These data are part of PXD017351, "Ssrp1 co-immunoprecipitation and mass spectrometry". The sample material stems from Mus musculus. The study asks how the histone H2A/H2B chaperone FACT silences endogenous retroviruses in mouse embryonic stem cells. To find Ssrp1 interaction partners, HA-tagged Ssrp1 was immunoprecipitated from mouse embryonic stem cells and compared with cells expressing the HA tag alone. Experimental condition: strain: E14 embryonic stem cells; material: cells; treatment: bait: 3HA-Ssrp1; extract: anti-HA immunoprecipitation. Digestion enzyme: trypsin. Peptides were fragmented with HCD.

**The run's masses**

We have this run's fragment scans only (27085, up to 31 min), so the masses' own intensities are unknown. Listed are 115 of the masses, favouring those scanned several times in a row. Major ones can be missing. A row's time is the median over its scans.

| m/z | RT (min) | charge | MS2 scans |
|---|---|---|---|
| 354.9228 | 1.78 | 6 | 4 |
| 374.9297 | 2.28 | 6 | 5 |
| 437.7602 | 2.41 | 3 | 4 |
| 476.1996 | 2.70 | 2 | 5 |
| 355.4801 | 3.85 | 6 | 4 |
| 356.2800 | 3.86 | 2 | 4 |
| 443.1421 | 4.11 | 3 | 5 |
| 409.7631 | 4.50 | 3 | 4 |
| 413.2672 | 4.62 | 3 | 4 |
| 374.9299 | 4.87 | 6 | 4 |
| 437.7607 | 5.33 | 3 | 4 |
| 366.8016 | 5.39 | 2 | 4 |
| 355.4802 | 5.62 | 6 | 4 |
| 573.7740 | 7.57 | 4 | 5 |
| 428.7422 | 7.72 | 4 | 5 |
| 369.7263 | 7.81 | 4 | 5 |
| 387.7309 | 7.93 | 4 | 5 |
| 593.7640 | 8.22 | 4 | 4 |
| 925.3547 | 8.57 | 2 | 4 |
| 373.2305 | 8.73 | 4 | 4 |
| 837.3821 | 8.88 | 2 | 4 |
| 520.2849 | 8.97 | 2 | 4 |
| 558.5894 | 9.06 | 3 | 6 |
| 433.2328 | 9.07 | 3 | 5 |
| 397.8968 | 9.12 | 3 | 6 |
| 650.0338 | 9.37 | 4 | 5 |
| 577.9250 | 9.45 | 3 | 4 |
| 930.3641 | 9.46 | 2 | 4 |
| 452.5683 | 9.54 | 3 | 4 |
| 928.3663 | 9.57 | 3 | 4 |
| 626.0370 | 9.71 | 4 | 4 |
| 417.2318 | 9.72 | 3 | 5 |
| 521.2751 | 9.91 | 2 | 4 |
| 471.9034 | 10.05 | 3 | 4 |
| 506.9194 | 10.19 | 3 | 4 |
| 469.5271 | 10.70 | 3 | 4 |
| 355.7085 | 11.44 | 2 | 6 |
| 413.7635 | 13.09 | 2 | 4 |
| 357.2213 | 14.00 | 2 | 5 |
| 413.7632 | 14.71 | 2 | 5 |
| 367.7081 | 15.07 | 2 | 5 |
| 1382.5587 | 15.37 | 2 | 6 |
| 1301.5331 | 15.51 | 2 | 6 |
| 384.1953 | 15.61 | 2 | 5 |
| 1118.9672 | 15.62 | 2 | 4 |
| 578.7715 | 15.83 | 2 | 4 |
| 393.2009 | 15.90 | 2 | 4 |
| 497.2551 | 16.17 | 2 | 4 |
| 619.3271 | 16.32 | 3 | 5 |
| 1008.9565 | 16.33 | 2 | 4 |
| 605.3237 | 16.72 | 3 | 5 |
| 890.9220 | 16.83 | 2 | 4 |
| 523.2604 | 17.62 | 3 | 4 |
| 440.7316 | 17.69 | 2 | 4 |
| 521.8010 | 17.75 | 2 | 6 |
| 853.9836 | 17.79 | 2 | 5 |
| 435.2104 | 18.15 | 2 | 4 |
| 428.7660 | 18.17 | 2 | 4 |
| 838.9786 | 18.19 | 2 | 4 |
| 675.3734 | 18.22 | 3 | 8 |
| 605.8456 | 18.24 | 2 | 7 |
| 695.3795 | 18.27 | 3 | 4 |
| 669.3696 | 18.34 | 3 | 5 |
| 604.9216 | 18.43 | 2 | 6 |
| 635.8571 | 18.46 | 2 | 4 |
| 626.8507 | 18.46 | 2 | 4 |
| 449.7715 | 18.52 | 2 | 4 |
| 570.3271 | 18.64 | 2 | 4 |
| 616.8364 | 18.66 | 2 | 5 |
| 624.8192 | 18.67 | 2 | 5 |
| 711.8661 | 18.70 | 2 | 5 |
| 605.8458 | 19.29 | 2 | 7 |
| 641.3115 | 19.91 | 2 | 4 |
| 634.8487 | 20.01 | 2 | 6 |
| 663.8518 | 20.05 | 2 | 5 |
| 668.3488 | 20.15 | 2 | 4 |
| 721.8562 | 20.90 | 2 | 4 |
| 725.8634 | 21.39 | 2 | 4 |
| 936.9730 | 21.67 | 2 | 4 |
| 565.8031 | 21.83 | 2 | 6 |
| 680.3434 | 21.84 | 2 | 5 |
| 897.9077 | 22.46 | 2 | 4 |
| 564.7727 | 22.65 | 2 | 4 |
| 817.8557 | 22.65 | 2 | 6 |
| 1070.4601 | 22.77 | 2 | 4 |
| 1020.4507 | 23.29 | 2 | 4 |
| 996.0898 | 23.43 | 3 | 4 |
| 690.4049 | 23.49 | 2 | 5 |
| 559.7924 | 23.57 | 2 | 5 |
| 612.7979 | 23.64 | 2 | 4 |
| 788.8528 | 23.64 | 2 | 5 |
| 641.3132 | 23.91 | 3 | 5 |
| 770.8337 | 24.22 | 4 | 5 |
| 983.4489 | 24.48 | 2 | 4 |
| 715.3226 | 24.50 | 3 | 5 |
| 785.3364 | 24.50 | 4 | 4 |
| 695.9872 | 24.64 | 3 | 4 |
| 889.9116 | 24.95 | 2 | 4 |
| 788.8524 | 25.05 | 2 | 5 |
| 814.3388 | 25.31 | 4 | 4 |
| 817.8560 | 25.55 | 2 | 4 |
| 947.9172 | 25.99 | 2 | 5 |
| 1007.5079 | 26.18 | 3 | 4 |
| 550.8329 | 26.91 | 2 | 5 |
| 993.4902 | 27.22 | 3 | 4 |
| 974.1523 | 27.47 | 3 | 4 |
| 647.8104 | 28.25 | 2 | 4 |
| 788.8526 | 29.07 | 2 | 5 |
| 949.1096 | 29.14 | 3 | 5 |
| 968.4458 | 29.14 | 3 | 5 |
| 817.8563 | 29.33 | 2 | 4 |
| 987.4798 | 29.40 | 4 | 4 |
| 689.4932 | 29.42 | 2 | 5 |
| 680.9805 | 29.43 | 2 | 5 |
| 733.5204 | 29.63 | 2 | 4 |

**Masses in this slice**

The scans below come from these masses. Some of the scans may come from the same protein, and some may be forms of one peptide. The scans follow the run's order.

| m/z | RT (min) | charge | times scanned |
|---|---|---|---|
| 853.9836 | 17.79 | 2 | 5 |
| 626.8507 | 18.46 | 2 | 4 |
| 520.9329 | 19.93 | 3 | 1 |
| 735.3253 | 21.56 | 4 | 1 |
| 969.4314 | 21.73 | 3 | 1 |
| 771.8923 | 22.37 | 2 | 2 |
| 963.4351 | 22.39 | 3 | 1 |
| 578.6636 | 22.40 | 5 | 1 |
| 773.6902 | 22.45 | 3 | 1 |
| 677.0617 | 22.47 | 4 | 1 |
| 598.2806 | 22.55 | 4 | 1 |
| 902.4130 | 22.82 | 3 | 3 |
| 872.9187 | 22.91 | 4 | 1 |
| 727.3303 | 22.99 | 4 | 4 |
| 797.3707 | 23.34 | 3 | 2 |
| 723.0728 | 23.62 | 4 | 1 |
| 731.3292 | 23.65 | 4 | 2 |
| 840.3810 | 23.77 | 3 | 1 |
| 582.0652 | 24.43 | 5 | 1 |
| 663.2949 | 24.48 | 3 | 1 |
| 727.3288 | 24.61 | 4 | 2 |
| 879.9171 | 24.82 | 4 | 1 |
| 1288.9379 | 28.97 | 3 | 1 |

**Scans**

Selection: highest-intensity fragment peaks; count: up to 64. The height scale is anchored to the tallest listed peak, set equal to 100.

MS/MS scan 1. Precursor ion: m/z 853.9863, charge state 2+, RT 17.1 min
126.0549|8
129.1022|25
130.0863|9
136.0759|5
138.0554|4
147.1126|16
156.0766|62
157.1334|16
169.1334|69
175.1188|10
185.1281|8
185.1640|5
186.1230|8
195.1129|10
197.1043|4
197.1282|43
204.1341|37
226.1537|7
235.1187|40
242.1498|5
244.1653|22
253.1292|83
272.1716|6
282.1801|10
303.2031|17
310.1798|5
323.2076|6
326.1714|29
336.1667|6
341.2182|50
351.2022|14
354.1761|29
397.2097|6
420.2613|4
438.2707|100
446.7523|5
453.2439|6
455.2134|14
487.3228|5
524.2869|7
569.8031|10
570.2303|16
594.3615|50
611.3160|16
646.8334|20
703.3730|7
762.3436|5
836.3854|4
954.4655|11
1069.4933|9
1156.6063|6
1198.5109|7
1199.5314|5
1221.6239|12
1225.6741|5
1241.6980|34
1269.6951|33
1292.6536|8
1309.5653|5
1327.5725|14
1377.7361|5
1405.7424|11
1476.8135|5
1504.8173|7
Proposed sequence: GRPK(cm)APQVYTIPPPK
How sure: less likely, 35%
From: Ig gamma-1 chain C region secreted form (Ighg1, P01868), if the peptide is right
Assignments: y(1)-H2O = 129.1022 | y(1)-NH3 = 130.0863 | imm. Y = 136.0759 | y(1) = 147.1126 | b(2)-NH3 = 197.1043 | y(2)-H2O = 226.1537 | y(2) = 244.1653 | y(3)-H2O = 323.2076 | y(3) = 341.2182 | y(4)-H2O = 420.2613 | y(4) = 438.2707 | b(8)²⁺ = 446.7523 | b(10)-H2O²⁺ = 569.8031 | b(10) = 1156.6063 | a(11) = 1241.6980 | b(11) = 1269.6951 | y(13)-NH3 = 1476.8135

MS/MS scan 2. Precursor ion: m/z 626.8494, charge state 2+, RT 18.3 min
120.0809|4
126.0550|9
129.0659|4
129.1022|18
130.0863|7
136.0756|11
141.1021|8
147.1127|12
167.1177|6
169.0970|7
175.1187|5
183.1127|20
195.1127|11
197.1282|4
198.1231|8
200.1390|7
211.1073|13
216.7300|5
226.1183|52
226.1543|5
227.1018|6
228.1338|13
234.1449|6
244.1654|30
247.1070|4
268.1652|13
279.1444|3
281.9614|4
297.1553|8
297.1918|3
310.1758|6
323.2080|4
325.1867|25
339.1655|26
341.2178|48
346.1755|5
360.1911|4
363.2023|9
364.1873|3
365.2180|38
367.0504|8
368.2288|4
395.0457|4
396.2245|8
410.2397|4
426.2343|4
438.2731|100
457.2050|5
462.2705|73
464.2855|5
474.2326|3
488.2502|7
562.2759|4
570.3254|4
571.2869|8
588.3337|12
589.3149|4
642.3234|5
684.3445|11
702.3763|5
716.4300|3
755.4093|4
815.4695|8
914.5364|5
Proposed sequence: (ac)-APQVYTIPPPK
How sure: highly likely, 90%
From: Ig gamma-1 chain C region secreted form (Ighg1, P01868)
Assignments: y(1)-H2O = 129.1022 | y(1)-NH3 = 130.0863 | imm. Y = 136.0756 | y(1) = 147.1127 | a(2) = 183.1127 | b(2) = 211.1073 | y(2)-H2O = 226.1543 | y(2) = 244.1654 | y(3)-H2O = 323.2080 | internal PQV = 325.1867 | b(3) = 339.1655 | y(3) = 341.2178 | internal VYT-H2O = 346.1755 | internal VYT = 364.1873 | y(4) = 438.2731 | internal PQVY = 488.2502 | y(10)²⁺ = 570.3254 | internal PQVYTI = 702.3763 | y(7) = 815.4695 | y(8) = 914.5364

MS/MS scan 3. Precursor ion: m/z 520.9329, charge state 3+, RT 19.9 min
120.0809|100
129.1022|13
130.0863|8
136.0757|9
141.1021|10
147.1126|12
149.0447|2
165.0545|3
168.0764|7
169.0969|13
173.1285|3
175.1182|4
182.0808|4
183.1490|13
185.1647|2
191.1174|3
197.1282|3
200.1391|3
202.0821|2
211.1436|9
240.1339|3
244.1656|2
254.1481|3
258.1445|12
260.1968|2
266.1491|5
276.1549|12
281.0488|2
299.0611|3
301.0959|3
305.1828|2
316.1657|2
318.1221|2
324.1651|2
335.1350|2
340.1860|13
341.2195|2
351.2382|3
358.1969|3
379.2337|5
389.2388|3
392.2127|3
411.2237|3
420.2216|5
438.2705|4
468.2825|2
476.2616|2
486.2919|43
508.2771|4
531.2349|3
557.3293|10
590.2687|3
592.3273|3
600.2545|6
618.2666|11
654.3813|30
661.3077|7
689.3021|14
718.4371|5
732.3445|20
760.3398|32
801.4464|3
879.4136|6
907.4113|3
Proposed sequence: C[+58.0055]RVNSAAFPAPIEK
How sure: highly likely, 90%
From: Ig gamma-1 chain C region secreted form (Ighg1, P01868)
Assignments: imm. F = 120.0809 | y(1)-H2O = 129.1022 | y(1)-NH3 = 130.0863 | internal PA-CO = 141.1021 | y(1) = 147.1126 | internal PA = 169.0969 | internal PI-CO = 183.1490 | internal NS = 202.0821 | internal PI = 211.1436 | y(2)-H2O = 258.1445 | internal PAP = 266.1491 | y(2) = 276.1549 | b(2)-NH3 = 301.0959 | internal AFP = 316.1657 | b(2) = 318.1221 | internal PIE = 340.1860 | internal PAPI = 379.2337 | y(3) = 389.2388 | internal APIE = 411.2237 | y(4)-H2O = 468.2825 | y(4) = 486.2919 | internal PAPIE = 508.2771 | b(4) = 531.2349 | y(5) = 557.3293 | a(5) = 590.2687 | b(5)-H2O = 600.2545 | b(5) = 618.2666 | y(6) = 654.3813 | a(6) = 661.3077 | b(6) = 689.3021 | a(7) = 732.3445 | b(7) = 760.3398 | y(7) = 801.4464 | a(8) = 879.4136 | b(8) = 907.4113

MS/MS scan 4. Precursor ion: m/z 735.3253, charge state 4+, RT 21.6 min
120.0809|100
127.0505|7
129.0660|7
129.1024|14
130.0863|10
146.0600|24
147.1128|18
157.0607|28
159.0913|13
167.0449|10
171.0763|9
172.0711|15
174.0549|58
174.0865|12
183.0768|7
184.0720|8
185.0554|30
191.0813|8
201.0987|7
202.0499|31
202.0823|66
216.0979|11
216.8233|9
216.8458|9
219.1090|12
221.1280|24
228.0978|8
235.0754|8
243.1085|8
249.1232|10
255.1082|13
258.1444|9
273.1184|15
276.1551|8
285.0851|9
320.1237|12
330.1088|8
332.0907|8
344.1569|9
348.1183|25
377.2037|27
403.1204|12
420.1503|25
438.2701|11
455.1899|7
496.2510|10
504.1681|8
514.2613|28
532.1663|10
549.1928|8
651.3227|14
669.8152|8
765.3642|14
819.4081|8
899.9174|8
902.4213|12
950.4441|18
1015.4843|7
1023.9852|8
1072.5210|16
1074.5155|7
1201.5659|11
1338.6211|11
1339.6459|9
Proposed sequence: SNW[+31.9898]EAGNTFTC[+58.0055]SVLHEGLHNHHTEK
How sure: about even, 40%
From: Ig gamma-1 chain C region secreted form (Ighg1, P01868), if the peptide is right
Assignments: imm. F = 120.0809 | internal AG = 129.0660 | y(1)-H2O = 129.1024 | y(1)-NH3 = 130.0863 | y(1) = 147.1128 | imm. W = 159.0913 | internal GN = 172.0711 | a(2) = 174.0865 | b(2)-H2O = 184.0720 | b(2)-NH3 = 185.0554 | b(2) = 202.0823 | internal NT = 216.0979 | internal AGN = 243.1085 | y(4)-NH3²⁺ = 249.1232 | internal GNT-H2O = 255.1082 | y(2)-H2O = 258.1444 | internal GNT = 273.1184 | y(2) = 276.1551 | internal W[+31.9898]E-CO = 320.1237 | internal W[+31.9898]E-H2O = 330.1088 | internal AGNT = 344.1569 | internal W[+31.9898]E = 348.1183 | y(3) = 377.2037 | b(3)-NH3 = 403.1204 | b(3) = 420.1503 | y(4)-H2O = 496.2510 | y(4) = 514.2613 | b(4)-NH3 = 532.1663 | b(4) = 549.1928 | y(5) = 651.3227 | y(11)²⁺ = 669.8152 | y(6) = 765.3642 | y(14)²⁺ = 819.4081 | y(15)²⁺ = 899.9174 | y(7) = 902.4213 | y(16)²⁺ = 950.4441 | y(17)²⁺ = 1023.9852 | y(9) = 1072.5210 | y(10) = 1201.5659 | y(11) = 1338.6211

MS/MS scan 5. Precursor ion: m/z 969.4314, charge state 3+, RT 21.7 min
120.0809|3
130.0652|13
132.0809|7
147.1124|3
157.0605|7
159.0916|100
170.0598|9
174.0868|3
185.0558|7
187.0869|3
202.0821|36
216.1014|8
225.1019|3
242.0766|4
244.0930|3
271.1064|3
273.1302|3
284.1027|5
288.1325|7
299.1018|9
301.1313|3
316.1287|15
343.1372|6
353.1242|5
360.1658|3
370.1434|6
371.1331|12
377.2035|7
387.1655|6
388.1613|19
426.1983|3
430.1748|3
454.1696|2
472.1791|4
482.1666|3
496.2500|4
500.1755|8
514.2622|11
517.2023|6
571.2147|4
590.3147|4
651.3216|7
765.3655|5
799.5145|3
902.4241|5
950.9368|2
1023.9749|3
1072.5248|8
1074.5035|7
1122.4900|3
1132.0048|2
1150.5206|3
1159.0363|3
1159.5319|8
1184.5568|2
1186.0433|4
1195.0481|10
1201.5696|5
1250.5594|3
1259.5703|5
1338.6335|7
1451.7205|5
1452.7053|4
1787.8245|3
Proposed sequence: SNWEAGNTFTC[+58.0055]SVLHEGLHNHHTEK
How sure: highly likely, 90%
From: Ig gamma-1 chain C region secreted form (Ighg1, P01868)
Assignments: imm. F = 120.0809 | y(1) = 147.1124 | imm. W = 159.0916 | a(2) = 174.0868 | b(2)-NH3 = 185.0558 | b(2) = 202.0821 | internal WE-CO = 288.1325 | internal NW = 301.1313 | internal WE = 316.1287 | a(3) = 360.1658 | b(3)-NH3 = 371.1331 | y(3) = 377.2035 | internal WEA = 387.1655 | b(3) = 388.1613 | internal NWE = 430.1748 | y(4)-H2O = 496.2500 | b(4)-NH3 = 500.1755 | y(4) = 514.2622 | b(4) = 517.2023 | b(5)-NH3 = 571.2147 | y(5) = 651.3216 | y(6) = 765.3655 | y(7) = 902.4241 | y(17)²⁺ = 1023.9749 | y(9) = 1072.5248 | y(18)²⁺ = 1074.5035 | y(10)-NH3 = 1184.5568 | y(10) = 1201.5696 | y(11) = 1338.6335 | y(12) = 1451.7205

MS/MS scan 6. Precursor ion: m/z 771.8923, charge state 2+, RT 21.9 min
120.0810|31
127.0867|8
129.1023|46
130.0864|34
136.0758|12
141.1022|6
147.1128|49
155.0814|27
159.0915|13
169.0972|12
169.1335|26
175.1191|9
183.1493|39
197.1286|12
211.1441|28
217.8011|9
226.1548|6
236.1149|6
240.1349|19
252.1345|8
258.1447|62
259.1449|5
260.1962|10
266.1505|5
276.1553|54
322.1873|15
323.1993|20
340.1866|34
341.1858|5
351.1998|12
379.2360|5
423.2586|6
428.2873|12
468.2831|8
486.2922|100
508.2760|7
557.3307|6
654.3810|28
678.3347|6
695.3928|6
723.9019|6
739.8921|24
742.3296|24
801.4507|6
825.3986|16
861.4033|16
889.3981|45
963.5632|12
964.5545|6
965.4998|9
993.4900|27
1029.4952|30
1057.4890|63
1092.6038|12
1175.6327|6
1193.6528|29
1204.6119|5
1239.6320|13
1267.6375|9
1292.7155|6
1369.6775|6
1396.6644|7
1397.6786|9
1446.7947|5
Proposed sequence: C[+58.0055]RVNS[-18.0106]AAFPAPIEK
How sure: less likely, 35%
From: Ig gamma-1 chain C region secreted form (Ighg1, P01868), if the peptide is right
Assignments: imm. F = 120.0810 | y(1)-H2O = 129.1023 | y(1)-NH3 = 130.0864 | internal PA-CO = 141.1022 | y(1) = 147.1128 | internal PA = 169.0972 | internal PI-CO = 183.1493 | internal PI = 211.1441 | y(2)-H2O = 258.1447 | internal PAP = 266.1505 | y(2) = 276.1553 | internal PIE = 340.1866 | internal PAPI = 379.2360 | y(4)-H2O = 468.2831 | y(4) = 486.2922 | internal PAPIE = 508.2760 | y(5) = 557.3307 | y(6) = 654.3810 | b(7) = 742.3296 | y(7) = 801.4507 | a(8) = 861.4033 | b(8) = 889.3981 | a(10) = 1029.4952 | b(10) = 1057.4890 | b(13) = 1396.6644 | b(13) 13C = 1397.6786

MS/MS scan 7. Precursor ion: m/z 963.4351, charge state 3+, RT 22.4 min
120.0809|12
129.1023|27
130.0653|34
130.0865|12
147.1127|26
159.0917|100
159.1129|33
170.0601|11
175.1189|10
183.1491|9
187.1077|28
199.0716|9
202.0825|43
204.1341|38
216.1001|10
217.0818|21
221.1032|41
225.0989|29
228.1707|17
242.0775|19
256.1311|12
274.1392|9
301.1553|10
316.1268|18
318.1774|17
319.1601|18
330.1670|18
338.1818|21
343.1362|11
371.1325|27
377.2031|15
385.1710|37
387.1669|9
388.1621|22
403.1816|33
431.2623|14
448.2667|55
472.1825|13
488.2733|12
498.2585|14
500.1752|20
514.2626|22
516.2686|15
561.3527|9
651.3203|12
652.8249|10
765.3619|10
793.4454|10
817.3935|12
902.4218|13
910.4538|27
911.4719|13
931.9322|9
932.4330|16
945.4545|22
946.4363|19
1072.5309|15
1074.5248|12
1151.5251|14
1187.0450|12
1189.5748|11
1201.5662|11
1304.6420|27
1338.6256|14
Proposed sequence: SNWEAGNT[-18.0106]FTC[+58.0055]SVLHEGLHNHHTEK
How sure: less likely, 10%
Also possible: SNWEAGNTFT[-18.0106]C[+58.0055]SVLHEGLHNHHTEK (less likely, 10%); SNWEAGNTFTC[+58.0055]S[-18.0106]VLHEGLHNHHTEK (less likely, 10%)
Same sequence; the site is what is uncertain.
From: Ig gamma-1 chain C region secreted form (Ighg1, P01868), if the peptide is right
Assignments, taking the likeliest candidate: imm. F = 120.0809 | y(1)-H2O = 129.1023 | y(1)-NH3 = 130.0865 | y(1) = 147.1127 | imm. W = 159.0917 | b(2) = 202.0825 | b(3)-NH3 = 371.1325 | y(3) = 377.2031 | internal WEA = 387.1669 | b(3) = 388.1621 | b(4)-NH3 = 500.1752 | y(4) = 514.2626 | y(5) = 651.3203 | y(6) = 765.3619 | y(7) = 902.4218 | y(9) = 1072.5309 | y(10) = 1201.5662 | y(11) = 1338.6256

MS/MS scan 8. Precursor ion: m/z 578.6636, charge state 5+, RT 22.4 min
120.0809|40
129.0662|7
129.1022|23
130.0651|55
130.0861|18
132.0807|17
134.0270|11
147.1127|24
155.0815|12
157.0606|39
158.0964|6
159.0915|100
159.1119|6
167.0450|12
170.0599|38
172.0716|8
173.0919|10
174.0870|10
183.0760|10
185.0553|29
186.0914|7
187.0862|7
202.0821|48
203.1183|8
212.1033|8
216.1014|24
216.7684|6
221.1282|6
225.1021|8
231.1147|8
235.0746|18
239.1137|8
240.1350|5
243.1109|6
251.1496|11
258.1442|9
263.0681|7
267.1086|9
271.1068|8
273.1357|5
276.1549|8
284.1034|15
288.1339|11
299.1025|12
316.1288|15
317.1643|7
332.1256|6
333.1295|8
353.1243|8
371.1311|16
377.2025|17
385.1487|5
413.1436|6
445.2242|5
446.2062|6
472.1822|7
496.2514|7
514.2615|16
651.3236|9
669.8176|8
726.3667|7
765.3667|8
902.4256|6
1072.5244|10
Proposed sequence: SN[-17.0265]WEAGNTFTC[+58.0055]SVLHEGLHNHHTEK
How sure: less likely, 20%
Also possible: SNWEAGN[-17.0265]TFTC[+58.0055]SVLHEGLHNHHTEK (less likely, 10%)
Same sequence; the site is what is uncertain.
From: Ig gamma-1 chain C region secreted form (Ighg1, P01868), if the peptide is right
Assignments, taking the likeliest candidate: imm. F = 120.0809 | internal AG = 129.0662 | y(1)-H2O = 129.1022 | y(1)-NH3 = 130.0861 | y(1) = 147.1127 | a(2) = 157.0606 | imm. W = 159.0915 | b(2)-H2O = 167.0450 | internal GN = 172.0716 | b(2) = 185.0553 | internal TC[+58.0055]-CO = 235.0746 | internal HT = 239.1137 | internal AGN = 243.1109 | internal LH = 251.1496 | y(2)-H2O = 258.1442 | internal TC[+58.0055] = 263.0681 | internal HE = 267.1086 | y(2) = 276.1549 | internal N[-17.0265]W = 284.1034 | internal WE-CO = 288.1339 | internal WE = 316.1288 | b(3)-H2O = 353.1243 | b(3) = 371.1311 | y(3) = 377.2025 | internal N[-17.0265]WE = 413.1436 | y(4)-H2O = 496.2514 | y(4) = 514.2615 | y(5) = 651.3236 | y(11)²⁺ = 669.8176 | y(12)²⁺ = 726.3667 | y(6) = 765.3667 | y(7) = 902.4256 | y(9) = 1072.5244

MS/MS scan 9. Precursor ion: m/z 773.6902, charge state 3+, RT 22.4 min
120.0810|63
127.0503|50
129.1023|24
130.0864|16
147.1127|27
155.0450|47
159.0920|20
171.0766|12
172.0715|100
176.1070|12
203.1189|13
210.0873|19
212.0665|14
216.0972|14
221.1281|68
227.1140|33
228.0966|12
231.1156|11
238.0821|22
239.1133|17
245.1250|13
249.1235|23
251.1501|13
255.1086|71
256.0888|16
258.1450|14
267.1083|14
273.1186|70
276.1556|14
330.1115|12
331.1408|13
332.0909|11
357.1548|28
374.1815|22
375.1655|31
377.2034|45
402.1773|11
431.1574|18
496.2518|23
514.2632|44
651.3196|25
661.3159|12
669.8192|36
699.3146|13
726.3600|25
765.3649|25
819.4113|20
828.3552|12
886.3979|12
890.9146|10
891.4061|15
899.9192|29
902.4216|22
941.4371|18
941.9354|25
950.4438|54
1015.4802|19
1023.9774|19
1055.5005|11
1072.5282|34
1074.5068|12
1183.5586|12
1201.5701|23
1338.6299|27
Relative to scan 5, this peptide measures about 587.22 Da lighter. Recurring here: scan 5's y(5), y(6), y(7), y(9), y(10), y(11), y(17)²⁺ and y(18)²⁺.
Proposed sequence: GNTFTC[+58.0055]SVLHEGLHNHHTEK
How sure: highly likely, 90%
From: Ig gamma-1 chain C region secreted form (Ighg1, P01868)
Assignments: imm. F = 120.0810 | y(1)-H2O = 129.1023 | y(1)-NH3 = 130.0864 | y(1) = 147.1127 | b(2)-NH3 = 155.0450 | b(2) = 172.0715 | internal NT = 216.0972 | internal HT = 239.1133 | a(3) = 245.1250 | y(4)-NH3²⁺ = 249.1235 | internal LH = 251.1501 | b(3)-H2O = 255.1086 | y(2)-H2O = 258.1450 | internal HE = 267.1083 | b(3) = 273.1186 | y(2) = 276.1556 | y(6)-H2O²⁺ = 374.1815 | y(3) = 377.2034 | b(4)-H2O = 402.1773 | y(4)-H2O = 496.2518 | y(4) = 514.2632 | y(5) = 651.3196 | y(11)²⁺ = 669.8192 | y(12)²⁺ = 726.3600 | y(6) = 765.3649 | y(14)²⁺ = 819.4113 | y(15)-H2O²⁺ = 890.9146 | y(15)-NH3²⁺ = 891.4061 | y(15)²⁺ = 899.9192 | y(7) = 902.4216 | y(16)-H2O²⁺ = 941.4371 | y(16)-NH3²⁺ = 941.9354 | y(16)²⁺ = 950.4438 | y(17)²⁺ = 1023.9774 | y(9)-NH3 = 1055.5005 | y(9) = 1072.5282 | y(18)²⁺ = 1074.5068 | y(10)-H2O = 1183.5586 | y(10) = 1201.5701 | y(11) = 1338.6299

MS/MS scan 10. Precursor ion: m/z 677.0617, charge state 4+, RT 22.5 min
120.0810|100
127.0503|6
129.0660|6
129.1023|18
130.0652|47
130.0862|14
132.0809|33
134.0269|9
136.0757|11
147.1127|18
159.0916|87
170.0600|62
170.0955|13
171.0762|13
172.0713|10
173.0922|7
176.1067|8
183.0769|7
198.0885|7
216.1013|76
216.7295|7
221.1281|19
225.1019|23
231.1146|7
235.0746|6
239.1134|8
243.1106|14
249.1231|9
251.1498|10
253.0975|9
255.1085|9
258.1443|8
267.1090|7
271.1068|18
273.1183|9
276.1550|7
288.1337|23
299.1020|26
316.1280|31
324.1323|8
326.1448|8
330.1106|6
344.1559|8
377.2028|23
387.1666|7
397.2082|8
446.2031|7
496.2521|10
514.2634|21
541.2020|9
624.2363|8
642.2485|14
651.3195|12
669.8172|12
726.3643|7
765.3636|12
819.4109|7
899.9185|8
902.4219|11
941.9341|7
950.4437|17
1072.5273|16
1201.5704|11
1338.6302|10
Relative to scan 5, the neutral mass is about 201.05 Da lighter. Recurring here: that scan's y(3), y(4), y(5), y(6), y(7), y(9), y(10) and y(11).
Proposed sequence: WEAGNTFTC[+58.0055]SVLHEGLHNHHTEK
How sure: highly likely, 90%
From: Ig gamma-1 chain C region secreted form (Ighg1, P01868)
Assignments: imm. F = 120.0810 | internal AG = 129.0660 | y(1)-H2O = 129.1023 | y(1)-NH3 = 130.0862 | y(1) = 147.1127 | imm. W = 159.0916 | internal GN = 172.0713 | internal HT = 239.1134 | internal AGN = 243.1106 | y(4)-NH3²⁺ = 249.1231 | internal LH = 251.1498 | internal GNT-H2O = 255.1085 | y(2)-H2O = 258.1443 | internal HE = 267.1090 | internal GNT = 273.1183 | y(2) = 276.1550 | a(2) = 288.1337 | b(2) = 316.1280 | internal HEG = 324.1323 | internal AGNT = 344.1559 | y(3) = 377.2028 | b(3) = 387.1666 | y(4)-H2O = 496.2521 | y(4) = 514.2634 | b(5)-NH3 = 541.2020 | b(6)-NH3 = 642.2485 | y(5) = 651.3195 | y(11)²⁺ = 669.8172 | y(12)²⁺ = 726.3643 | y(6) = 765.3636 | y(14)²⁺ = 819.4109 | y(15)²⁺ = 899.9185 | y(7) = 902.4219 | y(16)-NH3²⁺ = 941.9341 | y(16)²⁺ = 950.4437 | y(9) = 1072.5273 | y(10) = 1201.5704 | y(11) = 1338.6302

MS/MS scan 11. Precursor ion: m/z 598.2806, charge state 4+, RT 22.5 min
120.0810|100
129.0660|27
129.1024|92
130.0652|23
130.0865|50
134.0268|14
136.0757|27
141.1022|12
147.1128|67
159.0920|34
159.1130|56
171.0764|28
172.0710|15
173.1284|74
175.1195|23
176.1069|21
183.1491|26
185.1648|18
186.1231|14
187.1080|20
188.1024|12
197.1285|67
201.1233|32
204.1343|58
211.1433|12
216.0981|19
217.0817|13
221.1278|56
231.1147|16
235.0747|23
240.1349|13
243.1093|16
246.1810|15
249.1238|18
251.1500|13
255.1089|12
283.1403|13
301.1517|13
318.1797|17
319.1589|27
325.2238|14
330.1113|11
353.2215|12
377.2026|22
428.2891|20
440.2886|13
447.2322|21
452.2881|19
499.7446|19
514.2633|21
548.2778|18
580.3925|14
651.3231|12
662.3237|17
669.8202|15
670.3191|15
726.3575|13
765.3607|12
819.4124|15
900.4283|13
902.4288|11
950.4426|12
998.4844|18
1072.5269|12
Compared with scan 9, the neutral mass is about 71.04 Da heavier. Recurring here: scan 9's y(5), y(6), y(7), y(9), y(11)²⁺, y(12)²⁺, y(14)²⁺ and y(16)²⁺. Moved by the same mass: that scan's b(2) to 243.1093 (b(3) here).
Proposed sequence: AGNTFTC[+58.0055]SVLHEGLHNHHTEK
How sure: highly likely, 90%
From: Ig gamma-1 chain C region secreted form (Ighg1, P01868)
Assignments: imm. F = 120.0810 | b(2) = 129.0660 | y(1)-H2O = 129.1024 | y(1)-NH3 = 130.0865 | y(1) = 147.1128 | b(3) = 243.1093 | y(4)-NH3²⁺ = 249.1238 | y(3) = 377.2026 | y(8)-NH3²⁺ = 499.7446 | y(4) = 514.2633 | y(5) = 651.3231 | y(11)²⁺ = 669.8202 | y(11)²⁺ 13C = 670.3191 | y(12)²⁺ = 726.3575 | y(6) = 765.3607 | y(14)²⁺ = 819.4124 | y(7) = 902.4288 | y(16)²⁺ = 950.4426 | y(8)-NH3 = 998.4844 | y(9) = 1072.5269

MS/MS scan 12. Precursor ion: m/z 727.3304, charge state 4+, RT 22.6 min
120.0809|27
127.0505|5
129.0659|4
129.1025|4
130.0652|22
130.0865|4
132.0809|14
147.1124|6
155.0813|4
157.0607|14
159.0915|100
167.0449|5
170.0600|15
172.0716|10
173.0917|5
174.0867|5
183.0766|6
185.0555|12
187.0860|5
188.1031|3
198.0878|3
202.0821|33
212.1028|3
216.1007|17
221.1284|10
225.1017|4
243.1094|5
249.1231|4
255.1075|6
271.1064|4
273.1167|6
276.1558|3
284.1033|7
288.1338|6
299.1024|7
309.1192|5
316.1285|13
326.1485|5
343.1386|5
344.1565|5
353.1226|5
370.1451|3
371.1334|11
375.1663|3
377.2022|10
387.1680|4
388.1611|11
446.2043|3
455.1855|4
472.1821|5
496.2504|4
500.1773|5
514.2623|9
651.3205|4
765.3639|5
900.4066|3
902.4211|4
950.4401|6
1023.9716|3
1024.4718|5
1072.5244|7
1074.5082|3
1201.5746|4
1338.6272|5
Same neutral mass as scan 5, at another charge. Shared peaks include that scan's y(5), y(6), y(7), y(9), y(10), y(11), y(17)²⁺ and y(18)²⁺.
Proposed sequence: SNWEAGNTFTC[+58.0055]SVLHEGLHNHHTEK
How sure: highly likely, 90%
From: Ig gamma-1 chain C region secreted form (Ighg1, P01868)
Assignments: imm. F = 120.0809 | internal AG = 129.0659 | y(1)-H2O = 129.1025 | y(1)-NH3 = 130.0865 | y(1) = 147.1124 | imm. W = 159.0915 | internal GN = 172.0716 | a(2) = 174.0867 | b(2)-NH3 = 185.0555 | b(2) = 202.0821 | internal AGN = 243.1094 | y(4)-NH3²⁺ = 249.1231 | internal GNT-H2O = 255.1075 | internal GNT = 273.1167 | y(2) = 276.1558 | internal WE-CO = 288.1338 | internal WE = 316.1285 | internal AGNT = 344.1565 | b(3)-NH3 = 371.1334 | y(3) = 377.2022 | internal WEA = 387.1680 | b(3) = 388.1611 | y(4)-H2O = 496.2504 | b(4)-NH3 = 500.1773 | y(4) = 514.2623 | y(5) = 651.3205 | y(6) = 765.3639 | y(7) = 902.4211 | y(16)²⁺ = 950.4401 | y(17)²⁺ = 1023.9716 | y(17)²⁺ 13C = 1024.4718 | y(9) = 1072.5244 | y(18)²⁺ = 1074.5082 | y(10) = 1201.5746 | y(11) = 1338.6272

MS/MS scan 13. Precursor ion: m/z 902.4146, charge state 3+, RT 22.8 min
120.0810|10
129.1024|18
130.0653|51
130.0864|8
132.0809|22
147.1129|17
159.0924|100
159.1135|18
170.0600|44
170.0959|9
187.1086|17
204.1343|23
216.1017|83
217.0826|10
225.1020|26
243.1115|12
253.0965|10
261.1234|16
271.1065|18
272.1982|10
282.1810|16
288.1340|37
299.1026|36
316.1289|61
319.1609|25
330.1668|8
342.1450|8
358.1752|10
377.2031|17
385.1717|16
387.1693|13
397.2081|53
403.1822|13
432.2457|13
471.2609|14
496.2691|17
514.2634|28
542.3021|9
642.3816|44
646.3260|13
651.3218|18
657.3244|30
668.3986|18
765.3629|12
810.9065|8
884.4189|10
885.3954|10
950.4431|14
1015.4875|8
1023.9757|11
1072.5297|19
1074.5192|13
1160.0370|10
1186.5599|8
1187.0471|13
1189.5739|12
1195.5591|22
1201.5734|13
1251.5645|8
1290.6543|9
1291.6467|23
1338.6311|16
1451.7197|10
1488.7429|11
The same neutral mass as scan 10, in a different charge state and at about the same time. Shared peaks include that scan's y(3), y(4), y(5), y(6), y(9), y(10), y(11) and y(16)²⁺.
Proposed sequence: WEAGNTFTC[+58.0055]SVLHEGLHNHHTEK
How sure: highly likely, 90%
From: Ig gamma-1 chain C region secreted form (Ighg1, P01868)
Assignments: imm. F = 120.0810 | y(1)-H2O = 129.1024 | y(1)-NH3 = 130.0864 | y(1) = 147.1129 | imm. W = 159.0924 | internal AGN = 243.1115 | a(2) = 288.1340 | b(2) = 316.1289 | y(3) = 377.2031 | b(3) = 387.1693 | y(4) = 514.2634 | y(5) = 651.3218 | y(6) = 765.3629 | y(14)-NH3²⁺ = 810.9065 | y(7)-H2O = 884.4189 | y(7)-NH3 = 885.3954 | y(16)²⁺ = 950.4431 | y(17)²⁺ = 1023.9757 | y(9) = 1072.5297 | y(20)²⁺ = 1160.0370 | y(21)-H2O²⁺ = 1186.5599 | y(21)-NH3²⁺ = 1187.0471 | y(21)²⁺ = 1195.5591 | y(10) = 1201.5734 | y(22)-NH3²⁺ = 1251.5645 | y(11) = 1338.6311 | y(12) = 1451.7197

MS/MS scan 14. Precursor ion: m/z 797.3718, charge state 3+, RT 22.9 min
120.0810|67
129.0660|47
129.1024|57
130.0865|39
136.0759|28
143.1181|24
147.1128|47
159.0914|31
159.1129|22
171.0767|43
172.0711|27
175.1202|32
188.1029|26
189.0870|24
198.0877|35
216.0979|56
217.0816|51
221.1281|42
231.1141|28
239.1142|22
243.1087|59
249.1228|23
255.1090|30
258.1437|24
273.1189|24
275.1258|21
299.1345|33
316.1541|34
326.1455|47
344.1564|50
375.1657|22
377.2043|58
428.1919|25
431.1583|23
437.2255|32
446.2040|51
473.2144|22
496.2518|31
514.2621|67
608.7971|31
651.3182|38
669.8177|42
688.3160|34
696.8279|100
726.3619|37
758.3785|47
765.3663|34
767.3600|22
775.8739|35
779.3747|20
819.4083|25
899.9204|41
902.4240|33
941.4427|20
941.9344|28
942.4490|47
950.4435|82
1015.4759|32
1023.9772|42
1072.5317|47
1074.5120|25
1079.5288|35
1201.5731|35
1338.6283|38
Same neutral mass as scan 11, at another charge and at about the same time. The peaks in common include scan 11's y(5), y(6), y(7), y(9), y(11)²⁺, y(12)²⁺, y(14)²⁺ and y(16)²⁺.
Proposed sequence: AGNTFTC[+58.0055]SVLHEGLHNHHTEK
How sure: highly likely, 90%
From: Ig gamma-1 chain C region secreted form (Ighg1, P01868)
Assignments: imm. F = 120.0810 | b(2) = 129.0660 | y(1)-H2O = 129.1024 | y(1)-NH3 = 130.0865 | y(1) = 147.1128 | internal GN = 172.0711 | internal NT-CO = 188.1029 | internal NT-H2O = 198.0877 | internal NT = 216.0979 | internal HT = 239.1142 | b(3) = 243.1087 | y(4)-NH3²⁺ = 249.1228 | internal GNT-H2O = 255.1090 | y(2)-H2O = 258.1437 | internal GNT = 273.1189 | internal HH = 275.1258 | b(4)-H2O = 326.1455 | b(4) = 344.1564 | y(3) = 377.2043 | b(5)-H2O = 473.2144 | y(4)-H2O = 496.2518 | y(4) = 514.2621 | y(5) = 651.3182 | y(11)²⁺ = 669.8177 | y(12)²⁺ = 726.3619 | y(6) = 765.3663 | y(14)²⁺ = 819.4083 | y(15)²⁺ = 899.9204 | y(7) = 902.4240 | y(16)-H2O²⁺ = 941.4427 | y(16)-NH3²⁺ = 941.9344 | y(16)²⁺ = 950.4435 | y(17)²⁺ = 1023.9772 | y(9) = 1072.5317 | y(10) = 1201.5731 | y(11) = 1338.6283

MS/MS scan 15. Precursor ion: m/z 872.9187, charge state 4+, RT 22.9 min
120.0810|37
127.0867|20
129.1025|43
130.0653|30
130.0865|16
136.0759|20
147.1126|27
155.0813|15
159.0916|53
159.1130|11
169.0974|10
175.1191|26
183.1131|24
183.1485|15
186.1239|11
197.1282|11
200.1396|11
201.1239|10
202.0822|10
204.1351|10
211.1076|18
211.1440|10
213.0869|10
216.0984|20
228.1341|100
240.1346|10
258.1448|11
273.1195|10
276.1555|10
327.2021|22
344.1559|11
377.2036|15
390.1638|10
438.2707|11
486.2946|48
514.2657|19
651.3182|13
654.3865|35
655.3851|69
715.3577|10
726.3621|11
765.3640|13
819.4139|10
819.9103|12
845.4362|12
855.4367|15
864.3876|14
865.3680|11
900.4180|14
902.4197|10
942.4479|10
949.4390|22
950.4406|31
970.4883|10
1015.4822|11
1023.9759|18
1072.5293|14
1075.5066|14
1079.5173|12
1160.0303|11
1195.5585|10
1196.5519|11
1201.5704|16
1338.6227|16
Against scan 12, the neutral mass is about 582.35 Da heavier. The peaks in common include that scan's y(5), y(6), y(7), y(9), y(10), y(11), y(16)²⁺ and y(17)²⁺.
Proposed sequence: LNVQKSNWEAGNTFTC[+58.0055]SVLHEGLHNHHTEK
How sure: highly likely, 90%
From: Ig gamma-1 chain C region secreted form (Ighg1, P01868)
Assignments: imm. F = 120.0810 | y(1)-H2O = 129.1025 | y(1)-NH3 = 130.0865 | y(1) = 147.1126 | imm. W = 159.0916 | a(2) = 200.1396 | internal SN = 202.0822 | b(2)-NH3 = 211.1076 | internal NT = 216.0984 | b(2) = 228.1341 | y(2)-H2O = 258.1448 | internal GNT = 273.1195 | y(2) = 276.1555 | b(3) = 327.2021 | internal AGNT = 344.1559 | y(3) = 377.2036 | y(4) = 514.2657 | y(5) = 651.3182 | y(12)²⁺ = 726.3621 | y(6) = 765.3640 | y(14)²⁺ = 819.4139 | y(14)²⁺ 13C = 819.9103 | y(7) = 902.4197 | y(16)²⁺ = 950.4406 | y(17)²⁺ = 1023.9759 | y(9) = 1072.5293 | y(20)²⁺ = 1160.0303 | y(21)²⁺ = 1195.5585 | y(10) = 1201.5704 | y(11) = 1338.6227

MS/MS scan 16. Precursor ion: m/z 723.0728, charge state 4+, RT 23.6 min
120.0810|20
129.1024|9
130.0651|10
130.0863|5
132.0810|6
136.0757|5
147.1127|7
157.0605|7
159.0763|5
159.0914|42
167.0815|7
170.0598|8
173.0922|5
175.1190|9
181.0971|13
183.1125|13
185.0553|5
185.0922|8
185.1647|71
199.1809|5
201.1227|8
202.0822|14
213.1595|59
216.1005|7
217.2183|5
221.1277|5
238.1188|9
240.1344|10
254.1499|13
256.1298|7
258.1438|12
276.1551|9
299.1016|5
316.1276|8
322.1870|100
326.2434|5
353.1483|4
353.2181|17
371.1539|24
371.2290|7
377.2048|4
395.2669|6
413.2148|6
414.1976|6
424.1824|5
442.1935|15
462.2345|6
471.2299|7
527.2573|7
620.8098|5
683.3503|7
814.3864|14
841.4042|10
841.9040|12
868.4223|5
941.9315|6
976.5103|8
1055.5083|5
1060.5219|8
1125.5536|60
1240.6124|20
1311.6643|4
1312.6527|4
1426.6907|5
Proposed sequence: SNWEAGNTFTC[+58.0055]SVLHEGLHN[-17.0265]HHTEK
How sure: less likely, 35%
From: Ig gamma-1 chain C region secreted form (Ighg1, P01868), if the peptide is right
Assignments: imm. F = 120.0810 | y(1)-H2O = 129.1024 | y(1)-NH3 = 130.0863 | y(1) = 147.1127 | imm. W = 159.0914 | b(2)-NH3 = 185.0553 | b(2) = 202.0822 | y(2)-H2O = 258.1438 | y(2) = 276.1551 | y(3) = 377.2048 | y(16)²⁺ = 941.9315 | y(9) = 1055.5083

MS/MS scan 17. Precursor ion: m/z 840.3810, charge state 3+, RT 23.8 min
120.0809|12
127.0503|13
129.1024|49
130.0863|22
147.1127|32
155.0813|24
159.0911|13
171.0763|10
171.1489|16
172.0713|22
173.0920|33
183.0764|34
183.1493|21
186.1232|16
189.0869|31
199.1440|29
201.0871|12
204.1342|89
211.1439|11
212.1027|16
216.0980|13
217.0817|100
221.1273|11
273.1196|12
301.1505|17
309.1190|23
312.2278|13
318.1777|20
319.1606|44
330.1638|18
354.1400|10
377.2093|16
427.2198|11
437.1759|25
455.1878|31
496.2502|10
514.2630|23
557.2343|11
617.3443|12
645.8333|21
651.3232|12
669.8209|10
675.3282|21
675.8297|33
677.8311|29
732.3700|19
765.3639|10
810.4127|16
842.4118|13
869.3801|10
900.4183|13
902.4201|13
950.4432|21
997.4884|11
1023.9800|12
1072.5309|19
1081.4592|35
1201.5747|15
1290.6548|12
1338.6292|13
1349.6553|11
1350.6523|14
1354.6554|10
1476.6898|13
Relative to scan 14, the neutral mass is about 129.03 Da heavier. Shared peaks include that scan's y(6), y(7), y(9), y(10), y(11), y(11)²⁺, y(16)²⁺ and y(17)²⁺.
Proposed sequence: EAGNTFTC[+58.0055]SVLHEGLHNHHTEK
How sure: highly likely, 90%
From: Ig gamma-1 chain C region secreted form (Ighg1, P01868)
Assignments: imm. F = 120.0809 | y(1)-H2O = 129.1024 | y(1)-NH3 = 130.0863 | y(1) = 147.1127 | a(2) = 173.0920 | b(2)-H2O = 183.0764 | b(2) = 201.0871 | internal GNT = 273.1196 | b(4)-H2O = 354.1400 | b(5)-H2O = 455.1878 | y(4)-H2O = 496.2502 | y(4) = 514.2630 | y(5) = 651.3232 | y(11)²⁺ = 669.8209 | y(6) = 765.3639 | y(14)-H2O²⁺ = 810.4127 | b(16)-NH3²⁺ = 869.3801 | y(7) = 902.4201 | y(16)²⁺ = 950.4432 | y(8)-H2O = 997.4884 | y(17)²⁺ = 1023.9800 | y(9) = 1072.5309 | y(10) = 1201.5747 | y(11) = 1338.6292

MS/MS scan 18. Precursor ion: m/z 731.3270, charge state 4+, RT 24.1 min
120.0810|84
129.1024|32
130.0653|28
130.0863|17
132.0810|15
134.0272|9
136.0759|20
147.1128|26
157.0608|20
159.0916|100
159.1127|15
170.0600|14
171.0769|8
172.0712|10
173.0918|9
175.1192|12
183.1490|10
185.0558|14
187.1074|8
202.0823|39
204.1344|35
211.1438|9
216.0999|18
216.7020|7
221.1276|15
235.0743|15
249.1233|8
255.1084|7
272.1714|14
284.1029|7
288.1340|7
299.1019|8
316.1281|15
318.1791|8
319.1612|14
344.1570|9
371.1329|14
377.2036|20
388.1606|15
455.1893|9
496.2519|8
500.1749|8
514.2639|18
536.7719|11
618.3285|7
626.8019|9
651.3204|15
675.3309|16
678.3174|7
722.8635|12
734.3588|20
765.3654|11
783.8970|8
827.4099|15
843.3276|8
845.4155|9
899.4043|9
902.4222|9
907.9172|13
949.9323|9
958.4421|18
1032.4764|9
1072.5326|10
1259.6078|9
Proposed sequence: SNWEAGNTFTC[+58.0055]SVLH[+15.9949]EGLHNHHTEK
How sure: about even, 40%
From: Ig gamma-1 chain C region secreted form (Ighg1, P01868), if the peptide is right
Assignments: imm. F = 120.0810 | y(1)-H2O = 129.1024 | y(1)-NH3 = 130.0863 | y(1) = 147.1128 | imm. W = 159.0916 | internal SV-CO = 159.1127 | internal GN = 172.0712 | b(2)-NH3 = 185.0558 | internal SV = 187.1074 | b(2) = 202.0823 | internal NT = 216.0999 | y(4)-NH3²⁺ = 249.1233 | internal WE-CO = 288.1340 | internal WE = 316.1281 | internal AGNT = 344.1570 | b(3)-NH3 = 371.1329 | y(3) = 377.2036 | b(3) = 388.1606 | y(4)-H2O = 496.2519 | b(4)-NH3 = 500.1749 | y(4) = 514.2639 | y(9)²⁺ = 536.7719 | y(5) = 651.3204 | y(12)²⁺ = 734.3588 | y(6) = 765.3654 | y(13)²⁺ = 783.8970 | y(14)²⁺ = 827.4099 | b(8)-NH3 = 843.3276 | y(15)-NH3²⁺ = 899.4043 | y(7) = 902.4222 | y(15)²⁺ = 907.9172 | y(16)-NH3²⁺ = 949.9323 | y(16)²⁺ = 958.4421 | y(9) = 1072.5326

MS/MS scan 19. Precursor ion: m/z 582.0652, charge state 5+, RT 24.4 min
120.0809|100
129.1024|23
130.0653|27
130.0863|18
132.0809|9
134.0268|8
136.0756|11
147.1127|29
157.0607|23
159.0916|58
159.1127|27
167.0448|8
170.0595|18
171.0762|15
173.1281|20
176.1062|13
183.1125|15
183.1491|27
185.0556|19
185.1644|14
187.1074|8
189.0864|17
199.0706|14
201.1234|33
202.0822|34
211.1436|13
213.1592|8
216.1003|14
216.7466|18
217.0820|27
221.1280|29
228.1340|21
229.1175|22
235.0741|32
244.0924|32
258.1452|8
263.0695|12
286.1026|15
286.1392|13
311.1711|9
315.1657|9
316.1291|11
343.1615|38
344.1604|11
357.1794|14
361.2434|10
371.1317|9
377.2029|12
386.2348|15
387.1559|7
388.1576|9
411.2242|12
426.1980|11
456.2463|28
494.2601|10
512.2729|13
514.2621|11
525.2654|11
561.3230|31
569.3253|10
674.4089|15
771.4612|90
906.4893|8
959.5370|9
Same neutral mass as scan 12, in a different charge state, but 2 min later. Shared peaks include that scan's b(2), b(3), y(1), y(3) and y(4).
Proposed sequence: SNWEAGNTFTC[+58.0055]SVLHEGLHNHHTEK
How sure: about even, 60%
From: Ig gamma-1 chain C region secreted form (Ighg1, P01868), if the peptide is right
Assignments: imm. F = 120.0809 | y(1)-H2O = 129.1024 | y(1)-NH3 = 130.0863 | y(1) = 147.1127 | imm. W = 159.0916 | b(2)-NH3 = 185.0556 | b(2) = 202.0822 | y(2)-H2O = 258.1452 | b(3)-NH3 = 371.1317 | y(3) = 377.2029 | b(3) = 388.1576 | y(4) = 514.2621
Likely interfering peptide: IDGAVISESTPIAETIK (3+), giving b(2) = 229.1175 | b(3) = 286.1392 | b(4) = 357.1794 | y(3) = 361.2434 | b(5) = 456.2463 | y(5) = 561.3230 | b(6) = 569.3253 | y(6) = 674.4089 | y(7) = 771.4612 | y(9) = 959.5370

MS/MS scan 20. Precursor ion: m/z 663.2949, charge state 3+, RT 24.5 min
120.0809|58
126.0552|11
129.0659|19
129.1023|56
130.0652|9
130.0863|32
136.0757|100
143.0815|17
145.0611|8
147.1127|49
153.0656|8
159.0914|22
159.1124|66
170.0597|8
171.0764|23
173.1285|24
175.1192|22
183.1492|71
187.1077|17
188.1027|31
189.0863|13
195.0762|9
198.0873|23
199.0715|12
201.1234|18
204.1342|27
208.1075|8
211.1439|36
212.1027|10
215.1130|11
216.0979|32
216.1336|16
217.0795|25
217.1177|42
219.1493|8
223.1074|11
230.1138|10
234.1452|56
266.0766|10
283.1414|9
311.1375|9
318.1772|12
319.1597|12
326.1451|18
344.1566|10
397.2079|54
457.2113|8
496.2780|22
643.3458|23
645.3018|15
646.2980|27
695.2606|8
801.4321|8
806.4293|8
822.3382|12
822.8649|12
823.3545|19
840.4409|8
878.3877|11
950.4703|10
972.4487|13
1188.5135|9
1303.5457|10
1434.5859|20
Proposed sequence: NTQPIMDTDGSYFVYSK, carrying a sodium ion in place of a proton (+21.982 Da) at an undetermined site
How sure: highly likely, 90%
From: Ig gamma-1 chain C region secreted form (Ighg1, P01868) (or a close relative)
Assignments: imm. F = 120.0809 | y(1)-H2O = 129.1023 | y(1)-NH3 = 130.0863 | imm. Y = 136.0757 | internal GS = 145.0611 | y(1) = 147.1127 | internal PI-CO = 183.1492 | a(2) = 188.1027 | b(2)-H2O = 198.0873 | b(2)-NH3 = 199.0715 | internal PI = 211.1439 | internal TQ-H2O = 212.1027 | b(2) = 216.0979 | y(2)-H2O = 216.1336 | y(2)-NH3 = 217.1177 | internal TQ = 230.1138 | y(2) = 234.1452 | internal YF = 311.1375 | b(3)-H2O = 326.1451 | b(3) = 344.1566 | y(3) = 397.2079 | y(4) = 496.2780 | y(5) = 643.3458 | b(7) = 822.3382 | y(14)²⁺ = 822.8649 | y(15)-NH3²⁺ = 878.3877 | y(8) = 950.4703 | y(11) = 1303.5457 | y(12) = 1434.5859

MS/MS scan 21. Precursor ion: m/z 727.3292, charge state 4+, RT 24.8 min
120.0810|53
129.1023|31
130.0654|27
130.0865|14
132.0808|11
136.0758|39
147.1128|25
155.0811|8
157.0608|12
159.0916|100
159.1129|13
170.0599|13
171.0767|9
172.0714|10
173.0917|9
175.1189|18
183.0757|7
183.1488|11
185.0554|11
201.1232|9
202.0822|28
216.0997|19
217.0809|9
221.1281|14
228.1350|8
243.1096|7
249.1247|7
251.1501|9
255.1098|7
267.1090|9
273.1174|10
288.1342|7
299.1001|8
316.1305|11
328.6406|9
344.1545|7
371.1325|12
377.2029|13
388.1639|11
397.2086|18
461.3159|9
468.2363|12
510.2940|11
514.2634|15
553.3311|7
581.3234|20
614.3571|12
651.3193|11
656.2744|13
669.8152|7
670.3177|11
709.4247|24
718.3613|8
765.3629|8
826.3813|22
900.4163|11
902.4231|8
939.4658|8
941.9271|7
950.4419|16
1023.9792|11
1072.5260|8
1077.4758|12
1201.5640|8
The same precursor as scan 12, but 2 min later. The peaks in common include that scan's y(4), y(5), y(6), y(7), y(9), y(10), y(16)²⁺ and y(17)²⁺.
Proposed sequence: SNWEAGNTFTC[+58.0055]SVLHEGLHNHHTEK
How sure: highly likely, 90%
From: Ig gamma-1 chain C region secreted form (Ighg1, P01868)
Assignments: imm. F = 120.0810 | y(1)-H2O = 129.1023 | y(1)-NH3 = 130.0865 | y(1) = 147.1128 | imm. W = 159.0916 | b(2)-NH3 = 185.0554 | b(2) = 202.0822 | internal AGN = 243.1096 | y(4)-NH3²⁺ = 249.1247 | internal GNT-H2O = 255.1098 | internal GNT = 273.1174 | internal AGNT = 344.1545 | b(3)-NH3 = 371.1325 | y(3) = 377.2029 | b(3) = 388.1639 | y(4) = 514.2634 | y(5) = 651.3193 | y(11)²⁺ = 669.8152 | y(11)²⁺ 13C = 670.3177 | y(6) = 765.3629 | y(7) = 902.4231 | y(16)-NH3²⁺ = 941.9271 | y(16)²⁺ = 950.4419 | y(17)²⁺ = 1023.9792 | y(9) = 1072.5260 | y(10) = 1201.5640

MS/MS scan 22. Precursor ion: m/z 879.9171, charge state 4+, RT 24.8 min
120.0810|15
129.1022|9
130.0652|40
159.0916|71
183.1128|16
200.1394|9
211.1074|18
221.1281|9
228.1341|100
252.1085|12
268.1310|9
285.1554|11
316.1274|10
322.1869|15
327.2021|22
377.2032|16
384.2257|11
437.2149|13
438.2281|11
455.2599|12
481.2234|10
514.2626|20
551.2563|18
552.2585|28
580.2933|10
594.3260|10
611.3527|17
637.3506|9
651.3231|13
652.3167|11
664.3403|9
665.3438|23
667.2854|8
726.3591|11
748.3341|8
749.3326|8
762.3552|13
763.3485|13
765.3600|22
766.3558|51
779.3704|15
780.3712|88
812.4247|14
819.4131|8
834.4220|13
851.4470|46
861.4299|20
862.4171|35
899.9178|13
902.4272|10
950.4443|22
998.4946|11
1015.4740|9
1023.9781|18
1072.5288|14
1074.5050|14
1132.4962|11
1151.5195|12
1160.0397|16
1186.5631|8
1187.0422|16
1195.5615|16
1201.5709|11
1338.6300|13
Proposed sequence: LNVQK[+27.9949]SNWEAGNTFTC[+58.0055]SVLHEGLHNHHTEK
How sure: about even, 40%
From: Ig gamma-1 chain C region secreted form (Ighg1, P01868), if the peptide is right
Assignments: imm. F = 120.0810 | y(1)-H2O = 129.1022 | imm. W = 159.0916 | a(2) = 200.1394 | b(2)-NH3 = 211.1074 | b(2) = 228.1341 | internal HN = 252.1085 | internal QK[+27.9949] = 285.1554 | internal WE = 316.1274 | b(3) = 327.2021 | y(3) = 377.2032 | internal VQK[+27.9949] = 384.2257 | internal LHEG = 437.2149 | b(4)-NH3 = 438.2281 | b(4) = 455.2599 | y(4) = 514.2626 | b(5)-NH3 = 594.3260 | b(5) = 611.3527 | y(5) = 651.3231 | y(12)²⁺ = 726.3591 | y(6)-NH3 = 748.3341 | y(6) = 765.3600 | b(7) = 812.4247 | y(14)²⁺ = 819.4131 | y(15)²⁺ = 899.9178 | y(7) = 902.4272 | y(16)²⁺ = 950.4443 | b(8) = 998.4946 | y(17)-NH3²⁺ = 1015.4740 | y(17)²⁺ = 1023.9781 | y(9) = 1072.5288 | y(18)²⁺ = 1074.5050 | y(20)-NH3²⁺ = 1151.5195 | y(20)²⁺ = 1160.0397 | y(21)-NH3²⁺ = 1187.0422 | y(21)²⁺ = 1195.5615 | y(10) = 1201.5709 | y(11) = 1338.6300

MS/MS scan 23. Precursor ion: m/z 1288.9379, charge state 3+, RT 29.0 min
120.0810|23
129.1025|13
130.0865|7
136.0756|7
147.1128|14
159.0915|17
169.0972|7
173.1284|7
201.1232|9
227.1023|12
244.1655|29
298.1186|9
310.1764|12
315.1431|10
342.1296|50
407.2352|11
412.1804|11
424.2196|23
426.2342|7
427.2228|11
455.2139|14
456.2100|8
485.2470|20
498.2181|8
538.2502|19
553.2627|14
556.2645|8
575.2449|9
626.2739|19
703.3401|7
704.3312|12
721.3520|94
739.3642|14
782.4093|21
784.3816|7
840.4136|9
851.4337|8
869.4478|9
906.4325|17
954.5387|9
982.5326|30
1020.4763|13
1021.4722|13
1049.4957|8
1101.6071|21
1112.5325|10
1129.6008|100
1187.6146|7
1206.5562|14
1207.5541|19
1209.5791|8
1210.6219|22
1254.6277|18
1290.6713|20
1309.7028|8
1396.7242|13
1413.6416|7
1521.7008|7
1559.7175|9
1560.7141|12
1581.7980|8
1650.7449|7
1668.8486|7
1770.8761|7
Proposed sequence: DKVSLTC[+58.0055]MITDFFPEDITVEWQWNGQPAENYK as its M+2 isotope
How sure: about even, 50%
Also possible: DKVSLTC[+58.0055]MITDFFPEDITVEWQWN[+0.9840]GQPAENYK as its M+1 isotope (less likely, 20%); DKVSLTC[+58.0055]MITDFFPEDITVEWQ[+0.9840]WNGQPAENYK as its M+1 isotope (less likely, 15%)
The 1 Da shift has two readings: isotope or deamidation.
From: Ig gamma-1 chain C region secreted form (Ighg1, P01868)
Assignments, taking the likeliest candidate: imm. F = 120.0810 | y(1)-H2O = 129.1025 | y(1)-NH3 = 130.0865 | imm. Y = 136.0756 | y(1) = 147.1128 | imm. W = 159.0915 | b(2)-NH3 = 227.1023 | y(2) = 310.1764 | internal PED = 342.1296 | internal PAEN = 412.1804 | y(3) = 424.2196 | internal PEDI = 455.2139 | y(4) = 553.2627 | internal PEDIT = 556.2645 | internal PAENY = 575.2449 | y(6)-H2O = 703.3401 | y(6)-NH3 = 704.3312 | y(6) = 721.3520 | y(8) = 906.4325 | y(9) = 1020.4763 | y(9) 13C = 1021.4722 | b(9) = 1049.4957 | y(10) = 1206.5562 | y(10) 13C = 1207.5541 | b(23)-NH3²⁺ = 1413.6416 | b(13) = 1559.7175 | b(13) 13C = 1560.7141

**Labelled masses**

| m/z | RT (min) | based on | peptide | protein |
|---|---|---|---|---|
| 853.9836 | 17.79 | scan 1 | GRPK(cm)APQVYTIPPPK (only a guess) | Ighg1, if the peptide is right |
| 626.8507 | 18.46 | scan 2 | (ac)-APQVYTIPPPK | Ighg1 |
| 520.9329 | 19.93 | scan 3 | C[+58.0055]RVNSAAFPAPIEK | Ighg1 |
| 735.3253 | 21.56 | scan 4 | SNW[+31.9898]EAGNTFTC[+58.0055]SVLHEGLHNHHTEK (only a guess) | Ighg1, if the peptide is right |
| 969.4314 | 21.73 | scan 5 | SNWEAGNTFTC[+58.0055]SVLHEGLHNHHTEK | Ighg1 |
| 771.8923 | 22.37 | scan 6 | C[+58.0055]RVNS[-18.0106]AAFPAPIEK (only a guess) | Ighg1, if the peptide is right |
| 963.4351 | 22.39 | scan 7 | SNWEAGNT[-18.0106]FTC[+58.0055]SVLHEGLHNHHTEK (only a guess) | Ighg1, if the peptide is right |
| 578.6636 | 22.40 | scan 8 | SN[-17.0265]WEAGNTFTC[+58.0055]SVLHEGLHNHHTEK (only a guess) | Ighg1, if the peptide is right |
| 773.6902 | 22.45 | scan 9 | GNTFTC[+58.0055]SVLHEGLHNHHTEK | Ighg1 |
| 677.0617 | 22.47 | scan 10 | WEAGNTFTC[+58.0055]SVLHEGLHNHHTEK | Ighg1 |
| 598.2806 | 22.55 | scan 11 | AGNTFTC[+58.0055]SVLHEGLHNHHTEK | Ighg1 |
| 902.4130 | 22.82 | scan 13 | WEAGNTFTC[+58.0055]SVLHEGLHNHHTEK | Ighg1 |
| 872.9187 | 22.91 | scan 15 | LNVQKSNWEAGNTFTC[+58.0055]SVLHEGLHNHHTEK | Ighg1 |
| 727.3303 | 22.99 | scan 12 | SNWEAGNTFTC[+58.0055]SVLHEGLHNHHTEK | Ighg1 |
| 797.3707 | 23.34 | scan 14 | AGNTFTC[+58.0055]SVLHEGLHNHHTEK | Ighg1 |
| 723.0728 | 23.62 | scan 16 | SNWEAGNTFTC[+58.0055]SVLHEGLHN[-17.0265]HHTEK (only a guess) | Ighg1, if the peptide is right |
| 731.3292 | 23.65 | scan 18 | SNWEAGNTFTC[+58.0055]SVLH[+15.9949]EGLHNHHTEK (only a guess) | Ighg1, if the peptide is right |
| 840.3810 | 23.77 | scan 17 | EAGNTFTC[+58.0055]SVLHEGLHNHHTEK | Ighg1 |
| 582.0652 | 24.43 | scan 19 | SNWEAGNTFTC[+58.0055]SVLHEGLHNHHTEK (uncertain) | Ighg1, if the peptide is right |
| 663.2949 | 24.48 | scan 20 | NTQPIMDTDGSYFVYSK + a sodium ion in place of a proton (+21.982 Da) (site open) | Ighg1 (or a close relative) |
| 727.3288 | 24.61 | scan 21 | SNWEAGNTFTC[+58.0055]SVLHEGLHNHHTEK | Ighg1 |
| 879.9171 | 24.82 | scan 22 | LNVQK[+27.9949]SNWEAGNTFTC[+58.0055]SVLHEGLHNHHTEK (only a guess) | Ighg1, if the peptide is right |
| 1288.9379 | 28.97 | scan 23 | DKVSLTC[+58.0055]MITDFFPEDITVEWQWNGQPAENYK as its M+2 isotope (uncertain) | Ighg1 |

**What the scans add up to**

- Scans 2, 3, 5, 9, 10, 11, 12, 13, 14, 15, 17, 20, 21 and 23: 10 peptides of Ig gamma-1 chain C region secreted form (Ighg1, P01868). These scans cover residues 198-211, 222-232 and 238-316 of its 324 residues. 1 of the peptides could also come from a close relative. Scans 1, 4, 6, 7, 8, 16, 18, 19 and 22 may belong here too.